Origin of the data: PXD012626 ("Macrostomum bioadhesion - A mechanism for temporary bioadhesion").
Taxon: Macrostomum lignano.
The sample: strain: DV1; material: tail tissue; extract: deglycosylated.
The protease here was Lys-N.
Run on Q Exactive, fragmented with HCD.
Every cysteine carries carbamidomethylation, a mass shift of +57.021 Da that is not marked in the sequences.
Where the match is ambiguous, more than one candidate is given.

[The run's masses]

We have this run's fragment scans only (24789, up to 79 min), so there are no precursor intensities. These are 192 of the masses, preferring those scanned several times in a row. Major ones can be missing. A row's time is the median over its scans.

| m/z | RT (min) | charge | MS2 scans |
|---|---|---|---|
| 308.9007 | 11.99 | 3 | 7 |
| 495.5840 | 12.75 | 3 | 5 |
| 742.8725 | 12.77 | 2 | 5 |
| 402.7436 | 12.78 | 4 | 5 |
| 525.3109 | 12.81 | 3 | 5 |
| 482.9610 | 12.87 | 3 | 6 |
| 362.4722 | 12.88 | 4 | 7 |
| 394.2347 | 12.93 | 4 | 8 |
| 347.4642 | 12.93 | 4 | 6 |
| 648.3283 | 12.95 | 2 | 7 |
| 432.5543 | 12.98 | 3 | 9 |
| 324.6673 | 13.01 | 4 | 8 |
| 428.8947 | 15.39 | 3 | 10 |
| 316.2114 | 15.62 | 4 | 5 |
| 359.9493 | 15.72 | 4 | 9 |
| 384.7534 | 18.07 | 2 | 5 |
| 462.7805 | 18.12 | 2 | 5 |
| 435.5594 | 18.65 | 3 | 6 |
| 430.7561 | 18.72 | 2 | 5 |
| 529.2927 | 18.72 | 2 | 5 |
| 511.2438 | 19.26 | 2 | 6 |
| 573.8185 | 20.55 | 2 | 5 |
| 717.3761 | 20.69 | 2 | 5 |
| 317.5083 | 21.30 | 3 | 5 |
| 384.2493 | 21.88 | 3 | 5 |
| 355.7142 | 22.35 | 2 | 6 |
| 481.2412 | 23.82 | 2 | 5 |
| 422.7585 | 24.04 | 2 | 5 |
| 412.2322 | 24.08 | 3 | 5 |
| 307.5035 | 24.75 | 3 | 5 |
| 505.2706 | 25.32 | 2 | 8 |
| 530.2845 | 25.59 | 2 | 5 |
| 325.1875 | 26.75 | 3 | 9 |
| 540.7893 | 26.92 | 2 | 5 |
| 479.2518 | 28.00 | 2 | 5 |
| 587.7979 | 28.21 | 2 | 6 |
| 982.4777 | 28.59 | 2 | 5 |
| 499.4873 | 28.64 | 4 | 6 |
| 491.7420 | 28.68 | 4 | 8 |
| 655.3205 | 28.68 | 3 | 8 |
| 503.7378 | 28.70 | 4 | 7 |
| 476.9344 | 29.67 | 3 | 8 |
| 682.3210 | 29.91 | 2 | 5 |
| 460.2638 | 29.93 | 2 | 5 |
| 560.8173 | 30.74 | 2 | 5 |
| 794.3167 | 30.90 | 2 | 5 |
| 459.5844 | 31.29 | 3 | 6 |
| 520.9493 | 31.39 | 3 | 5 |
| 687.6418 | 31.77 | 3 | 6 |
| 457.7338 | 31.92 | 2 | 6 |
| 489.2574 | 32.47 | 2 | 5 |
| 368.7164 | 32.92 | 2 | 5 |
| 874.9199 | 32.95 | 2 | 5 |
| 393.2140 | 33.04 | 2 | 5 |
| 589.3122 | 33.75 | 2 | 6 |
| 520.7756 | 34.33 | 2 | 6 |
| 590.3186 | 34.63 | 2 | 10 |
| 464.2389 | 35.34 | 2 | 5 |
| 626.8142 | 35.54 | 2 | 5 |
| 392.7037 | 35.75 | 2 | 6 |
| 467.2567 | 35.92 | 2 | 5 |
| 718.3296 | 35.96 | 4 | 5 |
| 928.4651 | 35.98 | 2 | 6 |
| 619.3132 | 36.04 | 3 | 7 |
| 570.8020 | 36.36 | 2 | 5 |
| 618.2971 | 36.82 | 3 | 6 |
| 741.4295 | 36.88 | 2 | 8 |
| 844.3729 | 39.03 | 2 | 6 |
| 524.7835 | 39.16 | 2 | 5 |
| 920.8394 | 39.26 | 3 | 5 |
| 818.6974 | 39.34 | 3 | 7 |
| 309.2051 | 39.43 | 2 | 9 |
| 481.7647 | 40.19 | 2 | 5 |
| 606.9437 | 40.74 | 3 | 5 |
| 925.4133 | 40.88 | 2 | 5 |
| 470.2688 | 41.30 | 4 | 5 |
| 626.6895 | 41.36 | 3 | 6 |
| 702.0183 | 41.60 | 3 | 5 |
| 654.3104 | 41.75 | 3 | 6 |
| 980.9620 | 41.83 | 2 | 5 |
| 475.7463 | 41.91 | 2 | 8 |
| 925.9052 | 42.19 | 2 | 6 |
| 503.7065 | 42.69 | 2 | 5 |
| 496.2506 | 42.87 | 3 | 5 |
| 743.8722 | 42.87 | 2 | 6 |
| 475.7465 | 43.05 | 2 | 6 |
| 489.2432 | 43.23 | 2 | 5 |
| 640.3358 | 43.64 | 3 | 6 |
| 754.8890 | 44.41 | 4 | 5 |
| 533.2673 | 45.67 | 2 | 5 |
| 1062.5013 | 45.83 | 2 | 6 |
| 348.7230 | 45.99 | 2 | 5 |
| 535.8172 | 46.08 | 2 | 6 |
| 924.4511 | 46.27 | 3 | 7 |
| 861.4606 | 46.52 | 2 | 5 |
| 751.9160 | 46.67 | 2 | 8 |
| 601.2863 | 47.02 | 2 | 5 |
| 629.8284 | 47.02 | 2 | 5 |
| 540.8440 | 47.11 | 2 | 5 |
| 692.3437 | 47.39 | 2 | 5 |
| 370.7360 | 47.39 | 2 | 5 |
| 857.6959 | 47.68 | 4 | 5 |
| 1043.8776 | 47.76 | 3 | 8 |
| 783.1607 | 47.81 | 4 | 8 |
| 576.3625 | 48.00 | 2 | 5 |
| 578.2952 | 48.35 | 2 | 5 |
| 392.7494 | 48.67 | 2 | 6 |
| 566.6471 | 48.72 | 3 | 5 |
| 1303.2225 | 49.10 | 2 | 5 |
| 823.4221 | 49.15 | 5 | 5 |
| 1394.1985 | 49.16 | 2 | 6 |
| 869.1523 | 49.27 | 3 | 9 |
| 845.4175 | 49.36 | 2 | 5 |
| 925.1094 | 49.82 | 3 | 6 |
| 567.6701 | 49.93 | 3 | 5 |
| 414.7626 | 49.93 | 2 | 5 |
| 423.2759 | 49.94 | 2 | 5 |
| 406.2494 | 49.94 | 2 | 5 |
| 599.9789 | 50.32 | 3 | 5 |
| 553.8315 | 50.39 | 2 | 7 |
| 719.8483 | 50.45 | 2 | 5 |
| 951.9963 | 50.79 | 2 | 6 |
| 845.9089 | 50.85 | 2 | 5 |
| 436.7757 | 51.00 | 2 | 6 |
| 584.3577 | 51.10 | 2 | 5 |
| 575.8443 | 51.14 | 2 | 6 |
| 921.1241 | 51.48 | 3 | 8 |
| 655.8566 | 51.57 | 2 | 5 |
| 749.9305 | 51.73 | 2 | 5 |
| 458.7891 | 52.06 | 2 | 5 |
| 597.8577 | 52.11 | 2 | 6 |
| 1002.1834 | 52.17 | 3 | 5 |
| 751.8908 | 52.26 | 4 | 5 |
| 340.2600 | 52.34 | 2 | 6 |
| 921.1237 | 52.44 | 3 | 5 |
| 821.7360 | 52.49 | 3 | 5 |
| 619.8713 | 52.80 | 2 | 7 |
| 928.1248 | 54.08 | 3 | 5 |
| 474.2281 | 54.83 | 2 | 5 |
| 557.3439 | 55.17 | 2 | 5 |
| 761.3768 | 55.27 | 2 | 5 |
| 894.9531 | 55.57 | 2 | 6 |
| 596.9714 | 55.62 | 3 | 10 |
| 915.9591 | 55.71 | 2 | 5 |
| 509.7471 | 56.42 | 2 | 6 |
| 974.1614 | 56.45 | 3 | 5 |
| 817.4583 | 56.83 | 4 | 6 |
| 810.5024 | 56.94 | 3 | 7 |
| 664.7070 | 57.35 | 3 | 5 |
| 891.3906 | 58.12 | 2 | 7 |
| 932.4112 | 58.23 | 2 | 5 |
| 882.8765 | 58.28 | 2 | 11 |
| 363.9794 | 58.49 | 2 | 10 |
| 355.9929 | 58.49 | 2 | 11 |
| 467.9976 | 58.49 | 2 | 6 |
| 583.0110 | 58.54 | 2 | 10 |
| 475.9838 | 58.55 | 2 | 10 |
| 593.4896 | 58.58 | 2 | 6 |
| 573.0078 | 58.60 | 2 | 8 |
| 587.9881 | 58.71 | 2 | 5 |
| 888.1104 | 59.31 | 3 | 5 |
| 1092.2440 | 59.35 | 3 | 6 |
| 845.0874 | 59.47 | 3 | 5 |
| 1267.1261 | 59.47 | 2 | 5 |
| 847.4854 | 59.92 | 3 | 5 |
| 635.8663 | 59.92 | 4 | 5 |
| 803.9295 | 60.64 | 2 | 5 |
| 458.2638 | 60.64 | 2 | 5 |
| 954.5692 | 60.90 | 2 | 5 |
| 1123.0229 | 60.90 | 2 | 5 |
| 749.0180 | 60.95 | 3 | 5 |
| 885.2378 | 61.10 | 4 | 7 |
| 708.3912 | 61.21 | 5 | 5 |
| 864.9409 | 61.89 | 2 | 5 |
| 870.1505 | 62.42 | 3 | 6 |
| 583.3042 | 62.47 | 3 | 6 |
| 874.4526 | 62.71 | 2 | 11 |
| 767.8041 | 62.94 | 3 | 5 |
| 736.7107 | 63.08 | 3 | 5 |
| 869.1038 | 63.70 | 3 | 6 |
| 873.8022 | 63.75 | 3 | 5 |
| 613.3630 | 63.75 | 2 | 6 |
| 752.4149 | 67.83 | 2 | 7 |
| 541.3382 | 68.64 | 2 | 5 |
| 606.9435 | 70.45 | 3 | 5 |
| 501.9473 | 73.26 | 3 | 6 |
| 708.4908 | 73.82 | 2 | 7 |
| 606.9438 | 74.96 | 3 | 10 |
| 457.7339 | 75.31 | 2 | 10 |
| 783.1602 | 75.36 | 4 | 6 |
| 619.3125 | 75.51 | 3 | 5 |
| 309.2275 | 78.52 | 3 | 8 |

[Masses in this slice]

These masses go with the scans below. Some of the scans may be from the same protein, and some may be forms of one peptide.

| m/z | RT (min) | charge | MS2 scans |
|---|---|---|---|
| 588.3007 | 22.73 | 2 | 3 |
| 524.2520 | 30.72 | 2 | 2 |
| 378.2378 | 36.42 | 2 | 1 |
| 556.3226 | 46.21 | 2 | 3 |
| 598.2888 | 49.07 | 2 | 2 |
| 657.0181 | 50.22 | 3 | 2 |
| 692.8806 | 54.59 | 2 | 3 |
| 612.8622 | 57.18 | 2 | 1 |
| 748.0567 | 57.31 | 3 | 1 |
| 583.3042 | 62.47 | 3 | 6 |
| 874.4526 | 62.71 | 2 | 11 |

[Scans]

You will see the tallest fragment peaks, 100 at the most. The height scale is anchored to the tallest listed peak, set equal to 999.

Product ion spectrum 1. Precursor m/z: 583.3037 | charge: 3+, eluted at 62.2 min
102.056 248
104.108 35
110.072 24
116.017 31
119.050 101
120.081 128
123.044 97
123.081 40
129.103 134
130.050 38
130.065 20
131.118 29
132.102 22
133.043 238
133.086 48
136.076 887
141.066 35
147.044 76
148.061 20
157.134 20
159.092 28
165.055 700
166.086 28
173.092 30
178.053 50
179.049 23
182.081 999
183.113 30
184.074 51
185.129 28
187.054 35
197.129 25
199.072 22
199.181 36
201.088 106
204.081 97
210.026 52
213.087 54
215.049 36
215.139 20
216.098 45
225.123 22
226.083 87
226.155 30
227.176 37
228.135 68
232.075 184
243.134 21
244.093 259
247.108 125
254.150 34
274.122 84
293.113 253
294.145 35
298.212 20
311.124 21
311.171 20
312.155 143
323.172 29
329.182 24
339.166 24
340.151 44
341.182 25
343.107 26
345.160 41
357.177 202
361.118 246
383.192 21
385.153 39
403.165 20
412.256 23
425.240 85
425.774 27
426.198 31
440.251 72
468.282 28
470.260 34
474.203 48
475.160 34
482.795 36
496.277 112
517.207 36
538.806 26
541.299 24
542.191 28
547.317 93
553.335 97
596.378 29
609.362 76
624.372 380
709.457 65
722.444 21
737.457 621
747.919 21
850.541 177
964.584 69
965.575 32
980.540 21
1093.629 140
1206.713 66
Peak identities: y1 +Y (182.081), y2 +E (311.124), y4 +CA (542.191), b2 +KP (226.155), b3 +D (341.182), b4 +V (440.251), b5 +L (553.335), b6 +A (624.372), b7 +L (737.457), b8 +I (850.541), b8++ (425.774), b9 +N (964.584), b9++ (482.795), b10 +E (1093.629), b10++ (547.317), b11 +I (1206.713), y2-H2O (293.113), b3-H2O (323.172), b10-NH3++ (538.806), a4 (412.256), a6 (596.378), a7 (709.457), internal LA-CO (157.134), internal AE-CO (173.092), internal LA (185.129), internal LI-CO (199.181), internal AE (201.088), internal CA-CO (204.081), internal PD (213.087), internal EI-CO (215.139), internal NE-CO (216.098), internal EI-H2O (225.123), internal NE-H2O (226.083), internal LI (227.176), internal IN (228.135), internal CA (232.075), internal EI (243.134), internal NE (244.093), internal IC (274.122), internal LAL (298.212), internal PDV (312.155), internal INE-H2O (339.166), internal CAE-H2O (343.107), internal ICA (345.160), internal INE (357.177), internal CAE (361.118), internal EIC-H2O (385.153), internal EIC (403.165), internal PDVL (425.240), internal LINE (470.260), internal EICA (474.203), internal PDVLA (496.277), internal NEIC (517.207), internal PDVLAL (609.362), imm. E (102.056), imm. C(cam) (133.043), imm. Y (136.076)
Putative peptide: KPDVLALINEICAEY (99%)
Source protein: Dynein light chain (BOX15_Mlig021901g2, A0A267GS77)

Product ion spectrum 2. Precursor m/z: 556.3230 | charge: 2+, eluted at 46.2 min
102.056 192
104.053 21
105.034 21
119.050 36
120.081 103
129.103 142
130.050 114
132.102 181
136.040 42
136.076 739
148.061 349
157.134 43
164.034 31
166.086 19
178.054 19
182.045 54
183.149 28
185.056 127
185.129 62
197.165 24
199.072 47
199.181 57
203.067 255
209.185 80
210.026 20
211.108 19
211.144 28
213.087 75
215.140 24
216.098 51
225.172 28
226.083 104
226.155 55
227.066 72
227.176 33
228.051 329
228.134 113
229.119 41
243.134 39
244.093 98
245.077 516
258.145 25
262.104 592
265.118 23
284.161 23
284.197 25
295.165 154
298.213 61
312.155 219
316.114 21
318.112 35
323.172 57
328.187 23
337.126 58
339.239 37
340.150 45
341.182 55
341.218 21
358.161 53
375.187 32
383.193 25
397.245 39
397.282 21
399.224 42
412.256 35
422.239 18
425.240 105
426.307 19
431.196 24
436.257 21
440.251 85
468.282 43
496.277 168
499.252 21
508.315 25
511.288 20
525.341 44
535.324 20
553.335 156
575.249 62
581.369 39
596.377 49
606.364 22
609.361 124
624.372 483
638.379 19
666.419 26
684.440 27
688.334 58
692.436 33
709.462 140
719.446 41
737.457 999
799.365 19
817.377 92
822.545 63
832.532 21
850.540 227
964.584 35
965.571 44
Relative to scan 1, this peptide measures about 636.26 Da lighter. The peaks in common include scan 1's b2, b3, b4, b5, b6, b7, b8 and b9.
Peak identities: y1 +E (148.061), y2 +N (262.104), y3 +I (375.187), b2 +KP (226.155), b3 +D (341.182), b4 +V (440.251), b5 +L (553.335), b6 +A (624.372), b7 +L (737.457), b8 +I (850.540), b9 +N (964.584), y1-H2O (130.050), y2-H2O (244.093), y2-NH3 (245.077), y3-NH3 (358.161), b3-H2O (323.172), b4-H2O (422.239), b5-H2O (535.324), b6-H2O (606.364), b7-H2O (719.446), b8-H2O (832.532), a4 (412.256), a5 (525.341), a6 (596.377), a7 (709.462), a8 (822.545), internal LA-CO (157.134), internal LA (185.129), internal LI-CO (199.181), internal PD (213.087), internal LI (227.176), internal IN (228.134), internal VLA (284.197), internal LAL (298.213), internal PDV (312.155), internal DVL (328.187), internal LIN (341.218), internal VLAL (397.282), internal DVLA (399.224), internal PDVL (425.240), internal PDVLA (496.277), internal PDVLAL (609.361), imm. E (102.056)
Putative peptide: KPDVLALINE (99%)
Source protein: Dynein light chain (BOX15_Mlig021901g2, A0A267GS77)

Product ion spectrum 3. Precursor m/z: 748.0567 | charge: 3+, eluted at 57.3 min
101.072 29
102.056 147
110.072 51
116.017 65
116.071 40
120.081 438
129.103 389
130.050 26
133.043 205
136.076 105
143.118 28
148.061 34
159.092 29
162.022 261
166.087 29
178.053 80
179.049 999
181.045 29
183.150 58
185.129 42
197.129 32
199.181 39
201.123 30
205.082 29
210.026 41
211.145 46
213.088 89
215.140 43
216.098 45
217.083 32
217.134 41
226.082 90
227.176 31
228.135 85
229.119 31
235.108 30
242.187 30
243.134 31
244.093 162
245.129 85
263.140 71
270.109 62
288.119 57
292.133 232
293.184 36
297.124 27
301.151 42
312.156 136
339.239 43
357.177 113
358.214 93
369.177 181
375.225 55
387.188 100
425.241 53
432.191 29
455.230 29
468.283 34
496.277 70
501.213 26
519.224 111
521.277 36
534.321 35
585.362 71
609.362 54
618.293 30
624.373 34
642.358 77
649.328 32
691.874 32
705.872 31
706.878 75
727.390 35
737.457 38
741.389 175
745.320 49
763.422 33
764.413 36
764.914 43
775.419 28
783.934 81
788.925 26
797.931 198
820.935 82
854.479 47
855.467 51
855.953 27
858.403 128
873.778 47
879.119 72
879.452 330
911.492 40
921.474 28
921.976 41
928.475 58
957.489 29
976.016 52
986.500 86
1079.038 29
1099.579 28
Peak identities: y1 +C (179.049), y2 +I (292.133), b3 +KGD (301.151), b4 +M (432.191), b5 +S (519.224), b7 +PE (745.320), b8 +L (858.403), b9 +K (986.500), b12++ +PDV (649.328), b13++ +L (705.872), b14++ +A (741.389), b15++ +L (797.931), b16++ +I (854.479), b17++ +N (911.492), b18++ +E (976.016), y8-NH3 (928.475), b5-H2O (501.213), b15-H2O++ (788.925), internal PDV (312.156), internal LKP (339.239), internal INE (357.177), internal PDVL (425.241), internal PELK (468.283), internal PDVLA (496.277), internal PDVLAL (609.362), imm. E (102.056), imm. C(cam) (133.043)
Putative peptide: KGDMSPELKPDVLALINEIC (99%)
Source protein: Dynein light chain (BOX15_Mlig021901g2, A0A267GS77)

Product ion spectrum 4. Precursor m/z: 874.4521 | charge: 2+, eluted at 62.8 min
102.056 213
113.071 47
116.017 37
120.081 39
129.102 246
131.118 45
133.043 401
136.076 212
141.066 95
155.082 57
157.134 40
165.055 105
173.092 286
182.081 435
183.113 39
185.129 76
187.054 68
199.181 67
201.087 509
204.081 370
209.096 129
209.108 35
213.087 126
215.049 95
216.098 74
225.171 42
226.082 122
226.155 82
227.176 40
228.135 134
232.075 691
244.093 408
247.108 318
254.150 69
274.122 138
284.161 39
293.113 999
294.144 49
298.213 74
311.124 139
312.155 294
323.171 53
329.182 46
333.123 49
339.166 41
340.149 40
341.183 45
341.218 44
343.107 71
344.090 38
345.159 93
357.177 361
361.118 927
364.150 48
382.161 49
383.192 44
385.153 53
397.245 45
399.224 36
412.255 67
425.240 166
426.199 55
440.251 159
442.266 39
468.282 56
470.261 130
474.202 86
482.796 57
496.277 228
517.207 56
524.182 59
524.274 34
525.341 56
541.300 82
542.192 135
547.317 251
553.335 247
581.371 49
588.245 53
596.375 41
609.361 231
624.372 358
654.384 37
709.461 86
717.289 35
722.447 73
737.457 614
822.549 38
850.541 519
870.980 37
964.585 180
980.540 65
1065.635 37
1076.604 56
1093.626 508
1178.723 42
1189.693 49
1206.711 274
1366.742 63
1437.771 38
Same neutral mass as scan 1, at another charge. Recurring here: scan 1's b9, b9++, b10, b10++, b11, y1, y2 and y4.
Peak identities: y1 +Y (182.081), y2 +E (311.124), y3 +A (382.161), y4 +C (542.192), b2 +KP (226.155), b3 +D (341.183), b4 +V (440.251), b5 +L (553.335), b6 +A (624.372), b7 +L (737.457), b8 +I (850.541), b9 +N (964.585), b9++ (482.796), b10 +E (1093.626), b10++ (547.317), b11 +I (1206.711), b12 +C (1366.742), b13 +A (1437.771), y2-H2O (293.113), y3-H2O (364.150), y4-H2O (524.182), b3-H2O (323.171), b10-NH3 (1076.604), b11-NH3 (1189.693), a4 (412.255), a5 (525.341), a6 (596.375), a7 (709.461), a8 (822.549), a10 (1065.635), a11 (1178.723), internal LAL (298.213), internal PDV (312.155), internal INE-H2O (339.166), internal LIN (341.218), internal CAE-H2O (343.107), internal ICA (345.159), internal INE (357.177), internal CAE (361.118), internal DVLA (399.224), internal PDVL (425.240), internal LINE (470.261), internal EICA (474.202), internal PDVLA (496.277), internal NEIC (517.207), internal PDVLAL (609.361), imm. E (102.056), imm. C(cam) (133.043), imm. Y (136.076)
Putative peptide: KPDVLALINEICAEY (99%)
Source protein: Dynein light chain (BOX15_Mlig021901g2, A0A267GS77)

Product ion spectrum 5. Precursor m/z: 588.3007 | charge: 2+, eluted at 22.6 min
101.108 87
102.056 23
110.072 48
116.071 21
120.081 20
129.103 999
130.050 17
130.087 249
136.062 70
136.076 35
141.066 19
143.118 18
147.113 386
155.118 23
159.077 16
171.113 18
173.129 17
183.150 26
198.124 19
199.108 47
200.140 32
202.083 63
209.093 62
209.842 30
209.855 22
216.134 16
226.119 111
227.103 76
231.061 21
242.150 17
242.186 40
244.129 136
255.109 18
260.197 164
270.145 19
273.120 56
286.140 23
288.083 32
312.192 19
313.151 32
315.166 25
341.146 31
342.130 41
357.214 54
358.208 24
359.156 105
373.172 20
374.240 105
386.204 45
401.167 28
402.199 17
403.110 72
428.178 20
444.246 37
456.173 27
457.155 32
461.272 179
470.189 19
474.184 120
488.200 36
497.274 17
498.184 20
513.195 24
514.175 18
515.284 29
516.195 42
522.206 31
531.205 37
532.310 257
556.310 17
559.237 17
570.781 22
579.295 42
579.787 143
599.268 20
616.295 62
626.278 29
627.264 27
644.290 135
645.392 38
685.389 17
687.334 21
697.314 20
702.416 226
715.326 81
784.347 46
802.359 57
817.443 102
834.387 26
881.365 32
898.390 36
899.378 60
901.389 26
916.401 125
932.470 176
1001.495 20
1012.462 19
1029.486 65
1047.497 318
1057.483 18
Peak identities: y1 +K (147.113), y2 +L (260.197), y3 +N (374.240), y4 +S (461.272), y5 +A (532.310), y6 +I (645.392), y7 +G (702.416), y8 +D (817.443), y9 +D (932.470), y10 +D (1047.497), b2 +KD (244.129), b3 +D (359.156), b4 +D (474.184), b5 +G (531.205), b6 +I (644.290), b7 +A (715.326), b8 +S (802.359), b9 +N (916.401), b10 +L (1029.486), y1-H2O (129.103), y1-NH3 (130.087), y2-H2O (242.186), y3-NH3 (357.214), y4-NH3 (444.246), y5-NH3 (515.284), y7-NH3 (685.389), b2-H2O (226.119), b2-NH3 (227.103), b3-H2O (341.146), b3-NH3 (342.130), b4-H2O (456.173), b4-NH3 (457.155), b5-H2O (513.195), b5-NH3 (514.175), b6-H2O (626.278), b6-NH3 (627.264), b7-H2O (697.314), b8-H2O (784.347), b9-H2O (898.390), b9-NH3 (899.378), b10-NH3 (1012.462), a1 (101.108), a2 (216.134), a6 (616.295), a7 (687.334), a10 (1001.495), p-H2O++ (579.295), p-NH3++ (579.787), internal AS-H2O (141.066), internal GI-CO (143.118), internal AS (159.077), internal GI (171.113), internal SN (202.083), internal DD (231.061), internal GIA (242.150), internal ASN-H2O (255.109), internal ASN (273.120), internal DGI (286.140), internal DDG (288.083), internal SNL (315.166), internal IASN (386.204), internal DDGI (401.167), internal DDDG (403.110)
Putative peptide: KDDDGIASNLK (99%)
Source protein: Dynein light chain (BOX15_Mlig021901g2, A0A267GS77)

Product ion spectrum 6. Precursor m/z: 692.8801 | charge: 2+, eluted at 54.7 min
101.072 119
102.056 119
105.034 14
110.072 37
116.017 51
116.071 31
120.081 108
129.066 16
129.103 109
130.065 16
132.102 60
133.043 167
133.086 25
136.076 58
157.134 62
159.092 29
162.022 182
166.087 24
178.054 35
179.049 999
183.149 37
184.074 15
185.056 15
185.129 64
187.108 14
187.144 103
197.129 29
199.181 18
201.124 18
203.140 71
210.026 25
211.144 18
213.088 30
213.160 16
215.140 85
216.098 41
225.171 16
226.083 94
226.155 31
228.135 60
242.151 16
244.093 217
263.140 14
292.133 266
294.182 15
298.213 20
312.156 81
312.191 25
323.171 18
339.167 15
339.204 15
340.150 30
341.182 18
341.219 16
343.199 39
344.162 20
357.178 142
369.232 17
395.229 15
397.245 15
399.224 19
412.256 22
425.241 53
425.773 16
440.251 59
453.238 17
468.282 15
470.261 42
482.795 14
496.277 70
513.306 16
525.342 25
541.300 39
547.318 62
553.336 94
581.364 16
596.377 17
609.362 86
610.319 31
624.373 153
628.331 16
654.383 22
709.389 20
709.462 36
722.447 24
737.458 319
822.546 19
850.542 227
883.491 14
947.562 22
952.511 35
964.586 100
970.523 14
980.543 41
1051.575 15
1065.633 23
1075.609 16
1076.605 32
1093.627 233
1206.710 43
Against scan 2, the neutral mass is about 273.11 Da heavier. The peaks in common include scan 2's b2, b3, b4, b5, b6, b7, b8 and b9.
Peak identities: y1 +C (179.049), y2 +I (292.133), b2 +KP (226.155), b3 +D (341.182), b4 +V (440.251), b5 +L (553.336), b6 +A (624.373), b7 +L (737.458), b7++ (369.232), b8 +I (850.542), b8++ (425.773), b9 +N (964.586), b9++ (482.795), b10 +E (1093.627), b10++ (547.318), b11 +I (1206.710), b3-H2O (323.171), b9-NH3 (947.562), b10-H2O (1075.609), b10-NH3 (1076.605), a4 (412.256), a5 (525.342), a6 (596.377), a7 (709.462), a8 (822.546), a10 (1065.633), internal LA-CO (157.134), internal LA (185.129), internal PD (213.088), internal VL (213.160), internal NE-CO (216.098), internal NE-H2O (226.083), internal IN (228.135), internal NE (244.093), internal LAL (298.213), internal PDV (312.156), internal INE-H2O (339.167), internal LIN (341.219), internal INE (357.178), internal DVLA (399.224), internal PDVL (425.241), internal LINE (470.261), internal PDVLA (496.277), internal PDVLAL (609.362), imm. E (102.056), imm. C(cam) (133.043)
Putative peptide: KPDVLALINEIC (99%)
Source protein: Dynein light chain (BOX15_Mlig021901g2, A0A267GS77)

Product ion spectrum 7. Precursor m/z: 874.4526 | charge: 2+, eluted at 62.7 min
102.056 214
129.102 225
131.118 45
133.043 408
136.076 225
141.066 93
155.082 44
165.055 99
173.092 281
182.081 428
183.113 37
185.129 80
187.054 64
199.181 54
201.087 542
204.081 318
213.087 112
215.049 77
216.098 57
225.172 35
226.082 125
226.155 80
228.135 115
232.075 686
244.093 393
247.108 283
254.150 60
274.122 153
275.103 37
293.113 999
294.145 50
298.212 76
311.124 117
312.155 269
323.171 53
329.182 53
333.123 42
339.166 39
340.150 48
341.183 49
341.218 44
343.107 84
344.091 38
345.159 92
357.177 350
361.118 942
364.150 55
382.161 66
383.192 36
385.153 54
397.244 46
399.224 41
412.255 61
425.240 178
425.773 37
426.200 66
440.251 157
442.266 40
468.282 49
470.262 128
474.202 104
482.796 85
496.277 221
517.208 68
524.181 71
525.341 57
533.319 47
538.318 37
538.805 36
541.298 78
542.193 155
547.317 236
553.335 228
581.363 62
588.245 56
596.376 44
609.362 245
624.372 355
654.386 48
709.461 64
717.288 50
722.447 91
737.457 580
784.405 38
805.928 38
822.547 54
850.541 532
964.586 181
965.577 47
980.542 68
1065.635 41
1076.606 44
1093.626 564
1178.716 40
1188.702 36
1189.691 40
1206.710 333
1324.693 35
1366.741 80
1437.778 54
Same precursor as scan 4 and at about the same time. Recurring here: scan 4's b10++, b11, b12, b13, y1, y2, y3 and y4.
Peak identities: y1 +Y (182.081), y2 +E (311.124), y3 +A (382.161), y4 +C (542.193), b2 +KP (226.155), b3 +D (341.183), b4 +V (440.251), b5 +L (553.335), b6 +A (624.372), b7 +L (737.457), b8 +I (850.541), b8++ (425.773), b9 +N (964.586), b9++ (482.796), b10 +E (1093.626), b10++ (547.317), b11 +I (1206.710), b12 +C (1366.741), b13 +A (1437.778), y2-H2O (293.113), y3-H2O (364.150), y4-H2O (524.181), b3-H2O (323.171), b10-NH3 (1076.606), b10-NH3++ (538.805), b11-H2O (1188.702), b11-NH3 (1189.691), a4 (412.255), a5 (525.341), a6 (596.376), a7 (709.461), a8 (822.547), a10 (1065.635), a11 (1178.716), internal LAL (298.212), internal PDV (312.155), internal INE-H2O (339.166), internal LIN (341.218), internal CAE-H2O (343.107), internal ICA (345.159), internal INE (357.177), internal CAE (361.118), internal DVLA (399.224), internal PDVL (425.240), internal LINE (470.262), internal EICA (474.202), internal PDVLA (496.277), internal NEIC (517.208), internal PDVLAL (609.362), imm. E (102.056), imm. C(cam) (133.043), imm. Y (136.076)
Putative peptide: KPDVLALINEICAEY (99%)
Source protein: Dynein light chain (BOX15_Mlig021901g2, A0A267GS77)

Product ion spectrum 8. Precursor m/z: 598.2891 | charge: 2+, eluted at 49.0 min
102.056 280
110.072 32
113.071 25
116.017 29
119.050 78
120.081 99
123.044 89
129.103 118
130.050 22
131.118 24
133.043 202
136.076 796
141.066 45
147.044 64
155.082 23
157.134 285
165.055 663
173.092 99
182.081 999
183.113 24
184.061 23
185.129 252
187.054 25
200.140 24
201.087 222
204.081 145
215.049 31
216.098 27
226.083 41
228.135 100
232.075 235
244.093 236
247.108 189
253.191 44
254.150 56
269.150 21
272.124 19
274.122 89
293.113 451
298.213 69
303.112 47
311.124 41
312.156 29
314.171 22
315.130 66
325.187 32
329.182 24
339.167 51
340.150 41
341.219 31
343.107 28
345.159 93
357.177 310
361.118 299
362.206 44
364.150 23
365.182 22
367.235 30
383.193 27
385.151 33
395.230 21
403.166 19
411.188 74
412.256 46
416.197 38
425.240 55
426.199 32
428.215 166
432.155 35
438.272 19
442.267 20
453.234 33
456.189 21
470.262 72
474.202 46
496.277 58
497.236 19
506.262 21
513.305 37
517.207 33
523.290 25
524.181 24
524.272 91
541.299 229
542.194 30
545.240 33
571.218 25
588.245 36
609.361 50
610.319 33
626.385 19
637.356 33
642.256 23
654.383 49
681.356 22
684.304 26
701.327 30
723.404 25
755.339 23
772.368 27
Against scan 1, the neutral mass is about 552.33 Da lighter. Recurring here: scan 1's y1, y2 and y4. Moved by the same mass: scan 1's b7 to 185.129 (b2 here), b8 to 298.213 (b3 here), b9 to 412.256 (b4 here), b10 to 541.299 (b5 here), b11 to 654.383 (b6 here).
Peak identities: y1 +Y (182.081), y2 +E (311.124), y4 +CA (542.194), b2 +AL (185.129), b3 +I (298.213), b4 +N (412.256), b5 +E (541.299), b6 +I (654.383), y2-H2O (293.113), y3-H2O (364.150), y4-H2O (524.181), b4-NH3 (395.230), b5-H2O (523.290), b5-NH3 (524.272), b6-NH3 (637.356), a2 (157.134), a5 (513.305), a6 (626.385), internal INE-H2O (339.167), internal LIN (341.219), internal CAE-H2O (343.107), internal ICA (345.159), internal INE (357.177), internal CAE (361.118), internal EIC-H2O (385.151), internal EIC (403.166), internal LINE (470.262), internal EICA (474.202), internal NEIC (517.207), imm. E (102.056), imm. C(cam) (133.043), imm. Y (136.076)
Putative peptide: ALINEICAEY (99%)
Source protein: Dynein light chain (BOX15_Mlig021901g2, A0A267GS77)

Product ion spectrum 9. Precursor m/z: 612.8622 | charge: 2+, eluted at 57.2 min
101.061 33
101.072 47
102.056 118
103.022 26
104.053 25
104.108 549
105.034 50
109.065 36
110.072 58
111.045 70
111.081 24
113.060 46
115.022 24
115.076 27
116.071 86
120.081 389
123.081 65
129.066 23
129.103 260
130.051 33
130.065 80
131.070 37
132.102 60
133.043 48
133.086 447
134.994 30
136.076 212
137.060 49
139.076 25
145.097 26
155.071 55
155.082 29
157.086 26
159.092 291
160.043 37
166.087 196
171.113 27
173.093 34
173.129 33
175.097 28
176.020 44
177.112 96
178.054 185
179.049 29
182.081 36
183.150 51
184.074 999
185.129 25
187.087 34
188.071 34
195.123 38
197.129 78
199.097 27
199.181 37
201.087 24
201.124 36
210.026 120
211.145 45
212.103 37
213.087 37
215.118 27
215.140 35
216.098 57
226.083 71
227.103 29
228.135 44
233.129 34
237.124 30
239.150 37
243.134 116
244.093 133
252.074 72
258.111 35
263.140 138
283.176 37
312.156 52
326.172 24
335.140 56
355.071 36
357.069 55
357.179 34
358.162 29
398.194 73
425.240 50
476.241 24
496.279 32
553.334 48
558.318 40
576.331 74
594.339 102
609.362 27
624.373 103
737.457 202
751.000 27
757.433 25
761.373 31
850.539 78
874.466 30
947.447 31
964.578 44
Compared with scan 2, the neutral mass is about 113.08 Da heavier. Shared peaks include scan 2's b5, b6, b7, b8 and b9.
Peak identities: y1 +I (132.102), b5 (553.334), b6 +A (624.373), b7 +L (737.457), b8 +I (850.539), b9 +N (964.578), y2-H2O (243.134), y3-H2O (357.179), y3-NH3 (358.162), imm. E (102.056)
Putative peptide: KPDVLALINEI (85%)
Source protein: Dynein light chain (BOX15_Mlig021901g2, A0A267GS77)

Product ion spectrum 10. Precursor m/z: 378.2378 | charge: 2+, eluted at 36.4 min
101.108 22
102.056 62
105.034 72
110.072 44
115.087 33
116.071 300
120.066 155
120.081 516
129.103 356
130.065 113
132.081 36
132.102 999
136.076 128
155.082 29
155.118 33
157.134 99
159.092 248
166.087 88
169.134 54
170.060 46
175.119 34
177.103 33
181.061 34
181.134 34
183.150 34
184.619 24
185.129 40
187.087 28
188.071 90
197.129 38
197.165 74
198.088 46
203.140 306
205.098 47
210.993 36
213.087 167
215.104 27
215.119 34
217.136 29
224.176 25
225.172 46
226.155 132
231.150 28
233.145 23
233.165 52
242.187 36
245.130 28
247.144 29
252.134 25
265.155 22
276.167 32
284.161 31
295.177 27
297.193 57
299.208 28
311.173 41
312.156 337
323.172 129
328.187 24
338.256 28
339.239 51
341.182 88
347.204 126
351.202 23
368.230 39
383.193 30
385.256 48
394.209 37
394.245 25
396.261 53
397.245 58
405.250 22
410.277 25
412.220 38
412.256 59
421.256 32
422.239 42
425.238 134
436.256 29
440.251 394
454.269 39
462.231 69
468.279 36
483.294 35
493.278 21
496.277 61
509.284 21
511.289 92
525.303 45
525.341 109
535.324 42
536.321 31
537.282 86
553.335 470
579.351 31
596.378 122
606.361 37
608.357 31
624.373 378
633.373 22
Relative to scan 2, the neutral mass is about 356.17 Da lighter. Recurring here: that scan's b2, b3, b4, b5 and b6.
Peak identities: y1 +L (132.102), y2 +A (203.140), b2 +KP (226.155), b3 +D (341.182), b4 +V (440.251), b5 +L (553.335), b6 +A (624.373), y2-H2O (185.129), b3-H2O (323.172), b4-H2O (422.239), b5-H2O (535.324), b6-H2O (606.361), a1 (101.108), a4 (412.256), a5 (525.341), a6 (596.378), internal PDV (312.156), internal DVL (328.187), internal PDVL (425.238), internal PDVLA (496.277)
Putative peptide: KPDVLAL (99%)
Source protein: Dynein light chain (BOX15_Mlig021901g2, A0A267GS77)

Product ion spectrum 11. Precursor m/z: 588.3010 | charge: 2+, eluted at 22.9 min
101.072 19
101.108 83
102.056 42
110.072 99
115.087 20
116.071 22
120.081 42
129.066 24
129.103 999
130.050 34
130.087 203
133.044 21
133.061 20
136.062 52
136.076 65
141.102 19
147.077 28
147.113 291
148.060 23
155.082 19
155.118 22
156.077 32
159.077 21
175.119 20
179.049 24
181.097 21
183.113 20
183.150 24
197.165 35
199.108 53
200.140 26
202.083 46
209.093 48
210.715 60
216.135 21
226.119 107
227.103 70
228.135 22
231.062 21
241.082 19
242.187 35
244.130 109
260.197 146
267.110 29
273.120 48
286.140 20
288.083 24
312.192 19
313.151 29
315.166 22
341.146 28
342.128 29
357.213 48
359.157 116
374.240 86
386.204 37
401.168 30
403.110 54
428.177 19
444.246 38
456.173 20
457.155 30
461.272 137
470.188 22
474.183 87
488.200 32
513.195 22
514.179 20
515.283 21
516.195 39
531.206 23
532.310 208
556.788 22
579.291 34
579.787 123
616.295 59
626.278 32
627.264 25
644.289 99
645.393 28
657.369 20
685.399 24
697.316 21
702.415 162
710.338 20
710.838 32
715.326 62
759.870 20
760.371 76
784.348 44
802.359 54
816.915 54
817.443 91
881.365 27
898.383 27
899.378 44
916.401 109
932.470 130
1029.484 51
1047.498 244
The same precursor as scan 5 and at about the same time. Recurring here: that scan's y3, y4, y5, y6, y7, y8, y9 and y10.
Peak identities: y1 +K (147.113), y2 +L (260.197), y3 +N (374.240), y4 +S (461.272), y5 +A (532.310), y6 +I (645.393), y7 +G (702.415), y8 +D (817.443), y9 +D (932.470), y10 +D (1047.498), b2 +KD (244.130), b3 +D (359.157), b4 +D (474.183), b5 +G (531.206), b6 +I (644.289), b7 +A (715.326), b8 +S (802.359), b9 +N (916.401), b10 +L (1029.484), y1-H2O (129.103), y1-NH3 (130.087), y2-H2O (242.187), y3-NH3 (357.213), y4-NH3 (444.246), y5-NH3 (515.283), b2-H2O (226.119), b2-NH3 (227.103), b3-H2O (341.146), b3-NH3 (342.128), b4-H2O (456.173), b4-NH3 (457.155), b5-H2O (513.195), b5-NH3 (514.179), b6-H2O (626.278), b6-NH3 (627.264), b7-H2O (697.316), b8-H2O (784.348), b9-H2O (898.383), b9-NH3 (899.378), a1 (101.108), a2 (216.135), a6 (616.295), p-H2O++ (579.291), p-NH3++ (579.787), internal AS (159.077), internal NL-CO (200.140), internal SN (202.083), internal NL (228.135), internal DD (231.062), internal ASN (273.120), internal DGI (286.140), internal DDG (288.083), internal SNL (315.166), internal IASN (386.204), internal DDGI (401.168), internal DDDG (403.110)
Putative peptide: KDDDGIASNLK (99%)
Source protein: Dynein light chain (BOX15_Mlig021901g2, A0A267GS77)

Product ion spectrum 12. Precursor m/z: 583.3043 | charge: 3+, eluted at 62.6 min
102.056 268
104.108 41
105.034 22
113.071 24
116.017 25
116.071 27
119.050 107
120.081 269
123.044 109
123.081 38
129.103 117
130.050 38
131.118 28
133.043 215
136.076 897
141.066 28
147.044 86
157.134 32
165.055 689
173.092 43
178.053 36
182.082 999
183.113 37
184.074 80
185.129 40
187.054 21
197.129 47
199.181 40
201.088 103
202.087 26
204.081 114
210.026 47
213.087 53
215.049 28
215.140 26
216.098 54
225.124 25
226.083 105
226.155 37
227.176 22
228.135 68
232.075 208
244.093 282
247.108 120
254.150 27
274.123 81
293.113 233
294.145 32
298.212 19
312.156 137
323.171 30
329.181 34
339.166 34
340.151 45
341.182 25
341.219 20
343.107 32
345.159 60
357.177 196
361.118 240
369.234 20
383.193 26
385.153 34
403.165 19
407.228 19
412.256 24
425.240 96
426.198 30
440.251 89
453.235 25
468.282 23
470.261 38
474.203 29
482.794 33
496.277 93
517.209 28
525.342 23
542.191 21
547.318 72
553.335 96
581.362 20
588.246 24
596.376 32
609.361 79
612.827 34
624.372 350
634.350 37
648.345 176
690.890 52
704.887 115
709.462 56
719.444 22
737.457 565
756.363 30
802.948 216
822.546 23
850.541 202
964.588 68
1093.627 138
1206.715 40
Same neutral mass as scan 7, at another charge and at about the same time. Recurring here: that scan's b8, b9, b9++, b10, b10++, b11, y1 and y4.
Peak identities: y1 +Y (182.082), y4 +CAE (542.191), b2 +KP (226.155), b3 +D (341.182), b4 +V (440.251), b5 +L (553.335), b6 +A (624.372), b7 +L (737.457), b7++ (369.234), b8 +I (850.541), b9 +N (964.588), b9++ (482.794), b10 +E (1093.627), b10++ (547.318), b11 +I (1206.715), y2-H2O (293.113), b3-H2O (323.171), b7-H2O (719.444), a4 (412.256), a5 (525.342), a6 (596.376), a7 (709.462), a8 (822.546), internal LAL (298.212), internal PDV (312.156), internal INE-H2O (339.166), internal LIN (341.219), internal CAE-H2O (343.107), internal ICA (345.159), internal INE (357.177), internal CAE (361.118), internal EIC-H2O (385.153), internal EIC (403.165), internal PDVL (425.240), internal LINE (470.261), internal EICA (474.203), internal PDVLA (496.277), internal NEIC (517.209), internal PDVLAL (609.361), imm. E (102.056), imm. C(cam) (133.043), imm. Y (136.076)
Putative peptide: KPDVLALINEICAEY (99%)
Source protein: Dynein light chain (BOX15_Mlig021901g2, A0A267GS77)

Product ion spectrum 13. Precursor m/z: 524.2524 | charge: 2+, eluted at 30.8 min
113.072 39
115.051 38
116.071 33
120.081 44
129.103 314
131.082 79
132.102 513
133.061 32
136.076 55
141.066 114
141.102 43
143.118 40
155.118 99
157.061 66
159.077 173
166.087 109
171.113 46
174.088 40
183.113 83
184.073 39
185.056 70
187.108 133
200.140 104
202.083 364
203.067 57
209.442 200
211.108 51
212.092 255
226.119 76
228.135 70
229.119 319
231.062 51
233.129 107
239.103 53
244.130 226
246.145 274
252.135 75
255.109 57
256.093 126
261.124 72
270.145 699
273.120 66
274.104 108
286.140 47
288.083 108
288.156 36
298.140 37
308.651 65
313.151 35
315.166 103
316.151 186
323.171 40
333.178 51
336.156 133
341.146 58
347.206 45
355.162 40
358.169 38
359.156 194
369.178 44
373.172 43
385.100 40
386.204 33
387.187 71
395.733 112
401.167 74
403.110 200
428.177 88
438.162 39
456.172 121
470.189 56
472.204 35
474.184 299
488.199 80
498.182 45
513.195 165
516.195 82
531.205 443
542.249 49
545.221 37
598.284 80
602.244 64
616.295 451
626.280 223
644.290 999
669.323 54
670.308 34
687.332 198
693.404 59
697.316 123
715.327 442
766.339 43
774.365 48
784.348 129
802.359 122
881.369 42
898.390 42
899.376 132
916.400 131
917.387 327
Compared with scan 5, the neutral mass is about 128.10 Da lighter. Recurring here: that scan's b2, b3, b4, b5, b6, b7, b8 and b9. Shifted by that mass: scan 5's y2 to 132.102 (y1 here), y3 to 246.145 (y2 here), y4 to 333.178 (y3 here).
Peak identities: y1 +L (132.102), y2 +N (246.145), y3 +S (333.178), b2 +KD (244.130), b3 +D (359.156), b4 +D (474.184), b5 +G (531.205), b6 +I (644.290), b7 +A (715.327), b7++ (358.169), b8 +S (802.359), b9 +N (916.400), y2-H2O (228.135), y2-NH3 (229.119), y3-H2O (315.166), y3-NH3 (316.151), y4-H2O (386.204), y4-NH3 (387.187), b2-H2O (226.119), b3-H2O (341.146), b4-H2O (456.172), b5-H2O (513.195), b6-H2O (626.280), b7-H2O (697.316), b8-H2O (784.348), b9-H2O (898.390), b9-NH3 (899.376), a6 (616.295), a7 (687.332), a8 (774.365), internal AS-CO (131.082), internal AS-H2O (141.066), internal GI-CO (143.118), internal AS (159.077), internal GI (171.113), internal SN-CO (174.088), internal SN-H2O (184.073), internal SN (202.083), internal DD-CO (203.067), internal DD (231.062), internal ASN-H2O (255.109), internal ASN (273.120), internal DGI (286.140), internal DDG (288.083), internal DDGI (401.167), internal DDDG (403.110)
Putative peptide: KDDDGIASNL (99%)
Source protein: Dynein light chain (BOX15_Mlig021901g2, A0A267GS77)

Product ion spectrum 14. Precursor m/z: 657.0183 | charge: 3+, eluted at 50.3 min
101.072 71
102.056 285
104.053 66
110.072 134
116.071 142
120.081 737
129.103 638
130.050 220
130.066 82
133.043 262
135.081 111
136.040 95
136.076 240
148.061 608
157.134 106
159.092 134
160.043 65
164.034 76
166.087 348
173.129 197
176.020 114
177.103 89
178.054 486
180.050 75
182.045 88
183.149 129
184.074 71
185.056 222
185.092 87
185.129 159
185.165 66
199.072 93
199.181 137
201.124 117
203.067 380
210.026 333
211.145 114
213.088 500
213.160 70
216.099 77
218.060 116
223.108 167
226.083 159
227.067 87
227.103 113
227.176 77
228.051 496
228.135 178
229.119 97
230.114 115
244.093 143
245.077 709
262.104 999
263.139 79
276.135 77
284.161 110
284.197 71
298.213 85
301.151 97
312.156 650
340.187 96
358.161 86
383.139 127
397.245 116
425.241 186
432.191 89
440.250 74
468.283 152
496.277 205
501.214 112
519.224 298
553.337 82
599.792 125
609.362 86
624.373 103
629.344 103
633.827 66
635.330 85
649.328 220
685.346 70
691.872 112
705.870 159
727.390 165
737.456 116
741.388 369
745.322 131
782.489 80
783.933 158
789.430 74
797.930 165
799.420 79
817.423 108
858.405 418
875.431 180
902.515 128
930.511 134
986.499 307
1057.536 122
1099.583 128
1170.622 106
Compared with scan 3, this peptide measures about 273.12 Da lighter. Recurring here: scan 3's b5, b7, b8, b9, b12++, b13++, b14++ and b15++.
Peak identities: y1 +E (148.061), y2 +N (262.104), b3 +KGD (301.151), b4 +M (432.191), b5 +S (519.224), b7 +PE (745.322), b8 +L (858.405), b9 +K (986.499), b11++ +PD (599.792), b12++ +V (649.328), b13++ +L (705.870), b14++ +A (741.388), b15++ +L (797.930), y1-H2O (130.050), y2-H2O (244.093), y2-NH3 (245.077), y3-NH3 (358.161), b5-H2O (501.214), internal VLA (284.197), internal LAL (298.213), internal PDV (312.156), internal PEL (340.187), internal PDVL (425.241), internal KPDV (440.250), internal PELK (468.283), internal PDVLA (496.277), internal PDVLAL (609.362), imm. E (102.056), imm. M (104.053)
Putative peptide: KGDMSPELKPDVLALINE (99%)
Source protein: Dynein light chain (BOX15_Mlig021901g2, A0A267GS77)

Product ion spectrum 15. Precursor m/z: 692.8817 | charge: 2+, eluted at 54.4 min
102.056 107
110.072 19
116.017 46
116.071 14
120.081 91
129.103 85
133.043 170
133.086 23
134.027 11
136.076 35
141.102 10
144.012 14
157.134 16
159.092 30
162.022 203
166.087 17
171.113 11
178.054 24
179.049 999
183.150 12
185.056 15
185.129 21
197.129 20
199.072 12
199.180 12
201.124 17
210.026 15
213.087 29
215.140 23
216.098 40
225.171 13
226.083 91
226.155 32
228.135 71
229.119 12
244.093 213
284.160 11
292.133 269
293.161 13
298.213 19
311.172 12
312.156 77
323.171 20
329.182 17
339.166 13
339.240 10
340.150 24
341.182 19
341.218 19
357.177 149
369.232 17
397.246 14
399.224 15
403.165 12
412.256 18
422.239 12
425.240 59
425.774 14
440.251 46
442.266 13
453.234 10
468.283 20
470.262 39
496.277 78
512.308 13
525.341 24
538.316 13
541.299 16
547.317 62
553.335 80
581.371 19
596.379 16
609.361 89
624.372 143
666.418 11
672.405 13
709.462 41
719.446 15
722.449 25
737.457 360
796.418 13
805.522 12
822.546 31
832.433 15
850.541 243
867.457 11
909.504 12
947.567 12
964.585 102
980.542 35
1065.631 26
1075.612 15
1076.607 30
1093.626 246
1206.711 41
The same precursor as scan 6 and at about the same time. The peaks in common include scan 6's b8, b8++, b9, b10, b10++, b11, y1 and y2.
Peak identities: y1 +C (179.049), y2 +I (292.133), b2 +KP (226.155), b3 +D (341.182), b4 +V (440.251), b5 +L (553.335), b6 +A (624.372), b7 +L (737.457), b7++ (369.232), b8 +I (850.541), b8++ (425.774), b9 +N (964.585), b10 +E (1093.626), b10++ (547.317), b11 +I (1206.711), y3-H2O (403.165), b3-H2O (323.171), b4-H2O (422.239), b7-H2O (719.446), b10-H2O (1075.612), b10-NH3 (1076.607), b10-H2O++ (538.316), a4 (412.256), a5 (525.341), a6 (596.379), a7 (709.462), a8 (822.546), a10 (1065.631), internal LA-CO (157.134), internal LA (185.129), internal PD (213.087), internal NE-CO (216.098), internal NE-H2O (226.083), internal IN (228.135), internal NE (244.093), internal LAL (298.213), internal PDV (312.156), internal INE-H2O (339.166), internal LIN (341.218), internal INE (357.177), internal DVLA (399.224), internal PDVL (425.240), internal LINE (470.262), internal PDVLA (496.277), internal PDVLAL (609.361), imm. E (102.056), imm. C(cam) (133.043)
Putative peptide: KPDVLALINEIC (99%)
Source protein: Dynein light chain (BOX15_Mlig021901g2, A0A267GS77)

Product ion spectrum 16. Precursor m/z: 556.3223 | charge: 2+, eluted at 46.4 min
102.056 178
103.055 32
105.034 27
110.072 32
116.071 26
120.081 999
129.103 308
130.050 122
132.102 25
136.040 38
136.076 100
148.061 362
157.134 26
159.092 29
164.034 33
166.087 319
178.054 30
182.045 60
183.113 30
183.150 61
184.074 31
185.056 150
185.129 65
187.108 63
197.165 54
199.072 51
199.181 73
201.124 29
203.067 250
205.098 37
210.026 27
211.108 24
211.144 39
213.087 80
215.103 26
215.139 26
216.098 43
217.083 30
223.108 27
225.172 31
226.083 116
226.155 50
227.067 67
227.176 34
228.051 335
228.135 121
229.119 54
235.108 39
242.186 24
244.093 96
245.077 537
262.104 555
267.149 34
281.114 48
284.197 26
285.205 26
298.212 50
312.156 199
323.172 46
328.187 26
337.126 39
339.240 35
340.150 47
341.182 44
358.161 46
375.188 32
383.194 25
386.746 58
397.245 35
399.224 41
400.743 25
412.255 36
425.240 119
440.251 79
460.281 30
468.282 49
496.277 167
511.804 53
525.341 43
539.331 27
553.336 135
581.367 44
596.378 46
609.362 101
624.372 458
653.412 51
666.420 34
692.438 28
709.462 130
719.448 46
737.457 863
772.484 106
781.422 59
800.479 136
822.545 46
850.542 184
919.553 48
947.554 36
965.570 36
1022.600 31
The same precursor as scan 2 and at about the same time. Recurring here: that scan's b4, b5, b6, b7, b8, y1, y2 and y3.
Peak identities: y1 +E (148.061), y2 +N (262.104), y3 +I (375.188), b2 +KP (226.155), b3 +D (341.182), b4 +V (440.251), b5 +L (553.336), b6 +A (624.372), b7 +L (737.457), b8 +I (850.542), y1-H2O (130.050), y2-H2O (244.093), y2-NH3 (245.077), y3-NH3 (358.161), b3-H2O (323.172), b7-H2O (719.448), b9-NH3 (947.554), a4 (412.255), a5 (525.341), a6 (596.378), a7 (709.462), a8 (822.545), internal VLA (284.197), internal LAL (298.212), internal PDV (312.156), internal DVL (328.187), internal DVLA (399.224), internal PDVL (425.240), internal PDVLA (496.277), internal PDVLAL (609.362), imm. E (102.056)
Putative peptide: KPDVLALINE (99%)
Source protein: Dynein light chain (BOX15_Mlig021901g2, A0A267GS77)

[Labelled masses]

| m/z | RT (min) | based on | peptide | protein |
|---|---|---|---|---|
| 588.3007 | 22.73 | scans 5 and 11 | KDDDGIASNLK | Dynein light chain (A0A267GS77) |
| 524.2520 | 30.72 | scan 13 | KDDDGIASNL | Dynein light chain (A0A267GS77) |
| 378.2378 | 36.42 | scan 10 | KPDVLAL | Dynein light chain (A0A267GS77) |
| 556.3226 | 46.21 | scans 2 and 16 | KPDVLALINE | Dynein light chain (A0A267GS77) |
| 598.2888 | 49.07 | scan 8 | ALINEICAEY | Dynein light chain (A0A267GS77) |
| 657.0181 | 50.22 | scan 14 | KGDMSPELKPDVLALINE | Dynein light chain (A0A267GS77) |
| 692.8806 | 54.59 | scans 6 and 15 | KPDVLALINEIC | Dynein light chain (A0A267GS77) |
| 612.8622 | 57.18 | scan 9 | KPDVLALINEI | Dynein light chain (A0A267GS77) |
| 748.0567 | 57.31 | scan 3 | KGDMSPELKPDVLALINEIC | Dynein light chain (A0A267GS77) |
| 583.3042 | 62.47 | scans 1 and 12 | KPDVLALINEICAEY | Dynein light chain (A0A267GS77) |
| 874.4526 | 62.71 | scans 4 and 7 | KPDVLALINEICAEY | Dynein light chain (A0A267GS77) |

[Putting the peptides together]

- Scans 1, 2, 3, 4, 5, 6, 7, 8, 9, 10, 11, 12, 13, 14, 15 and 16: 10 peptides of Dynein light chain (BOX15_Mlig021901g2, A0A267GS77). These scans cover residues 30-63 of its 110 residues.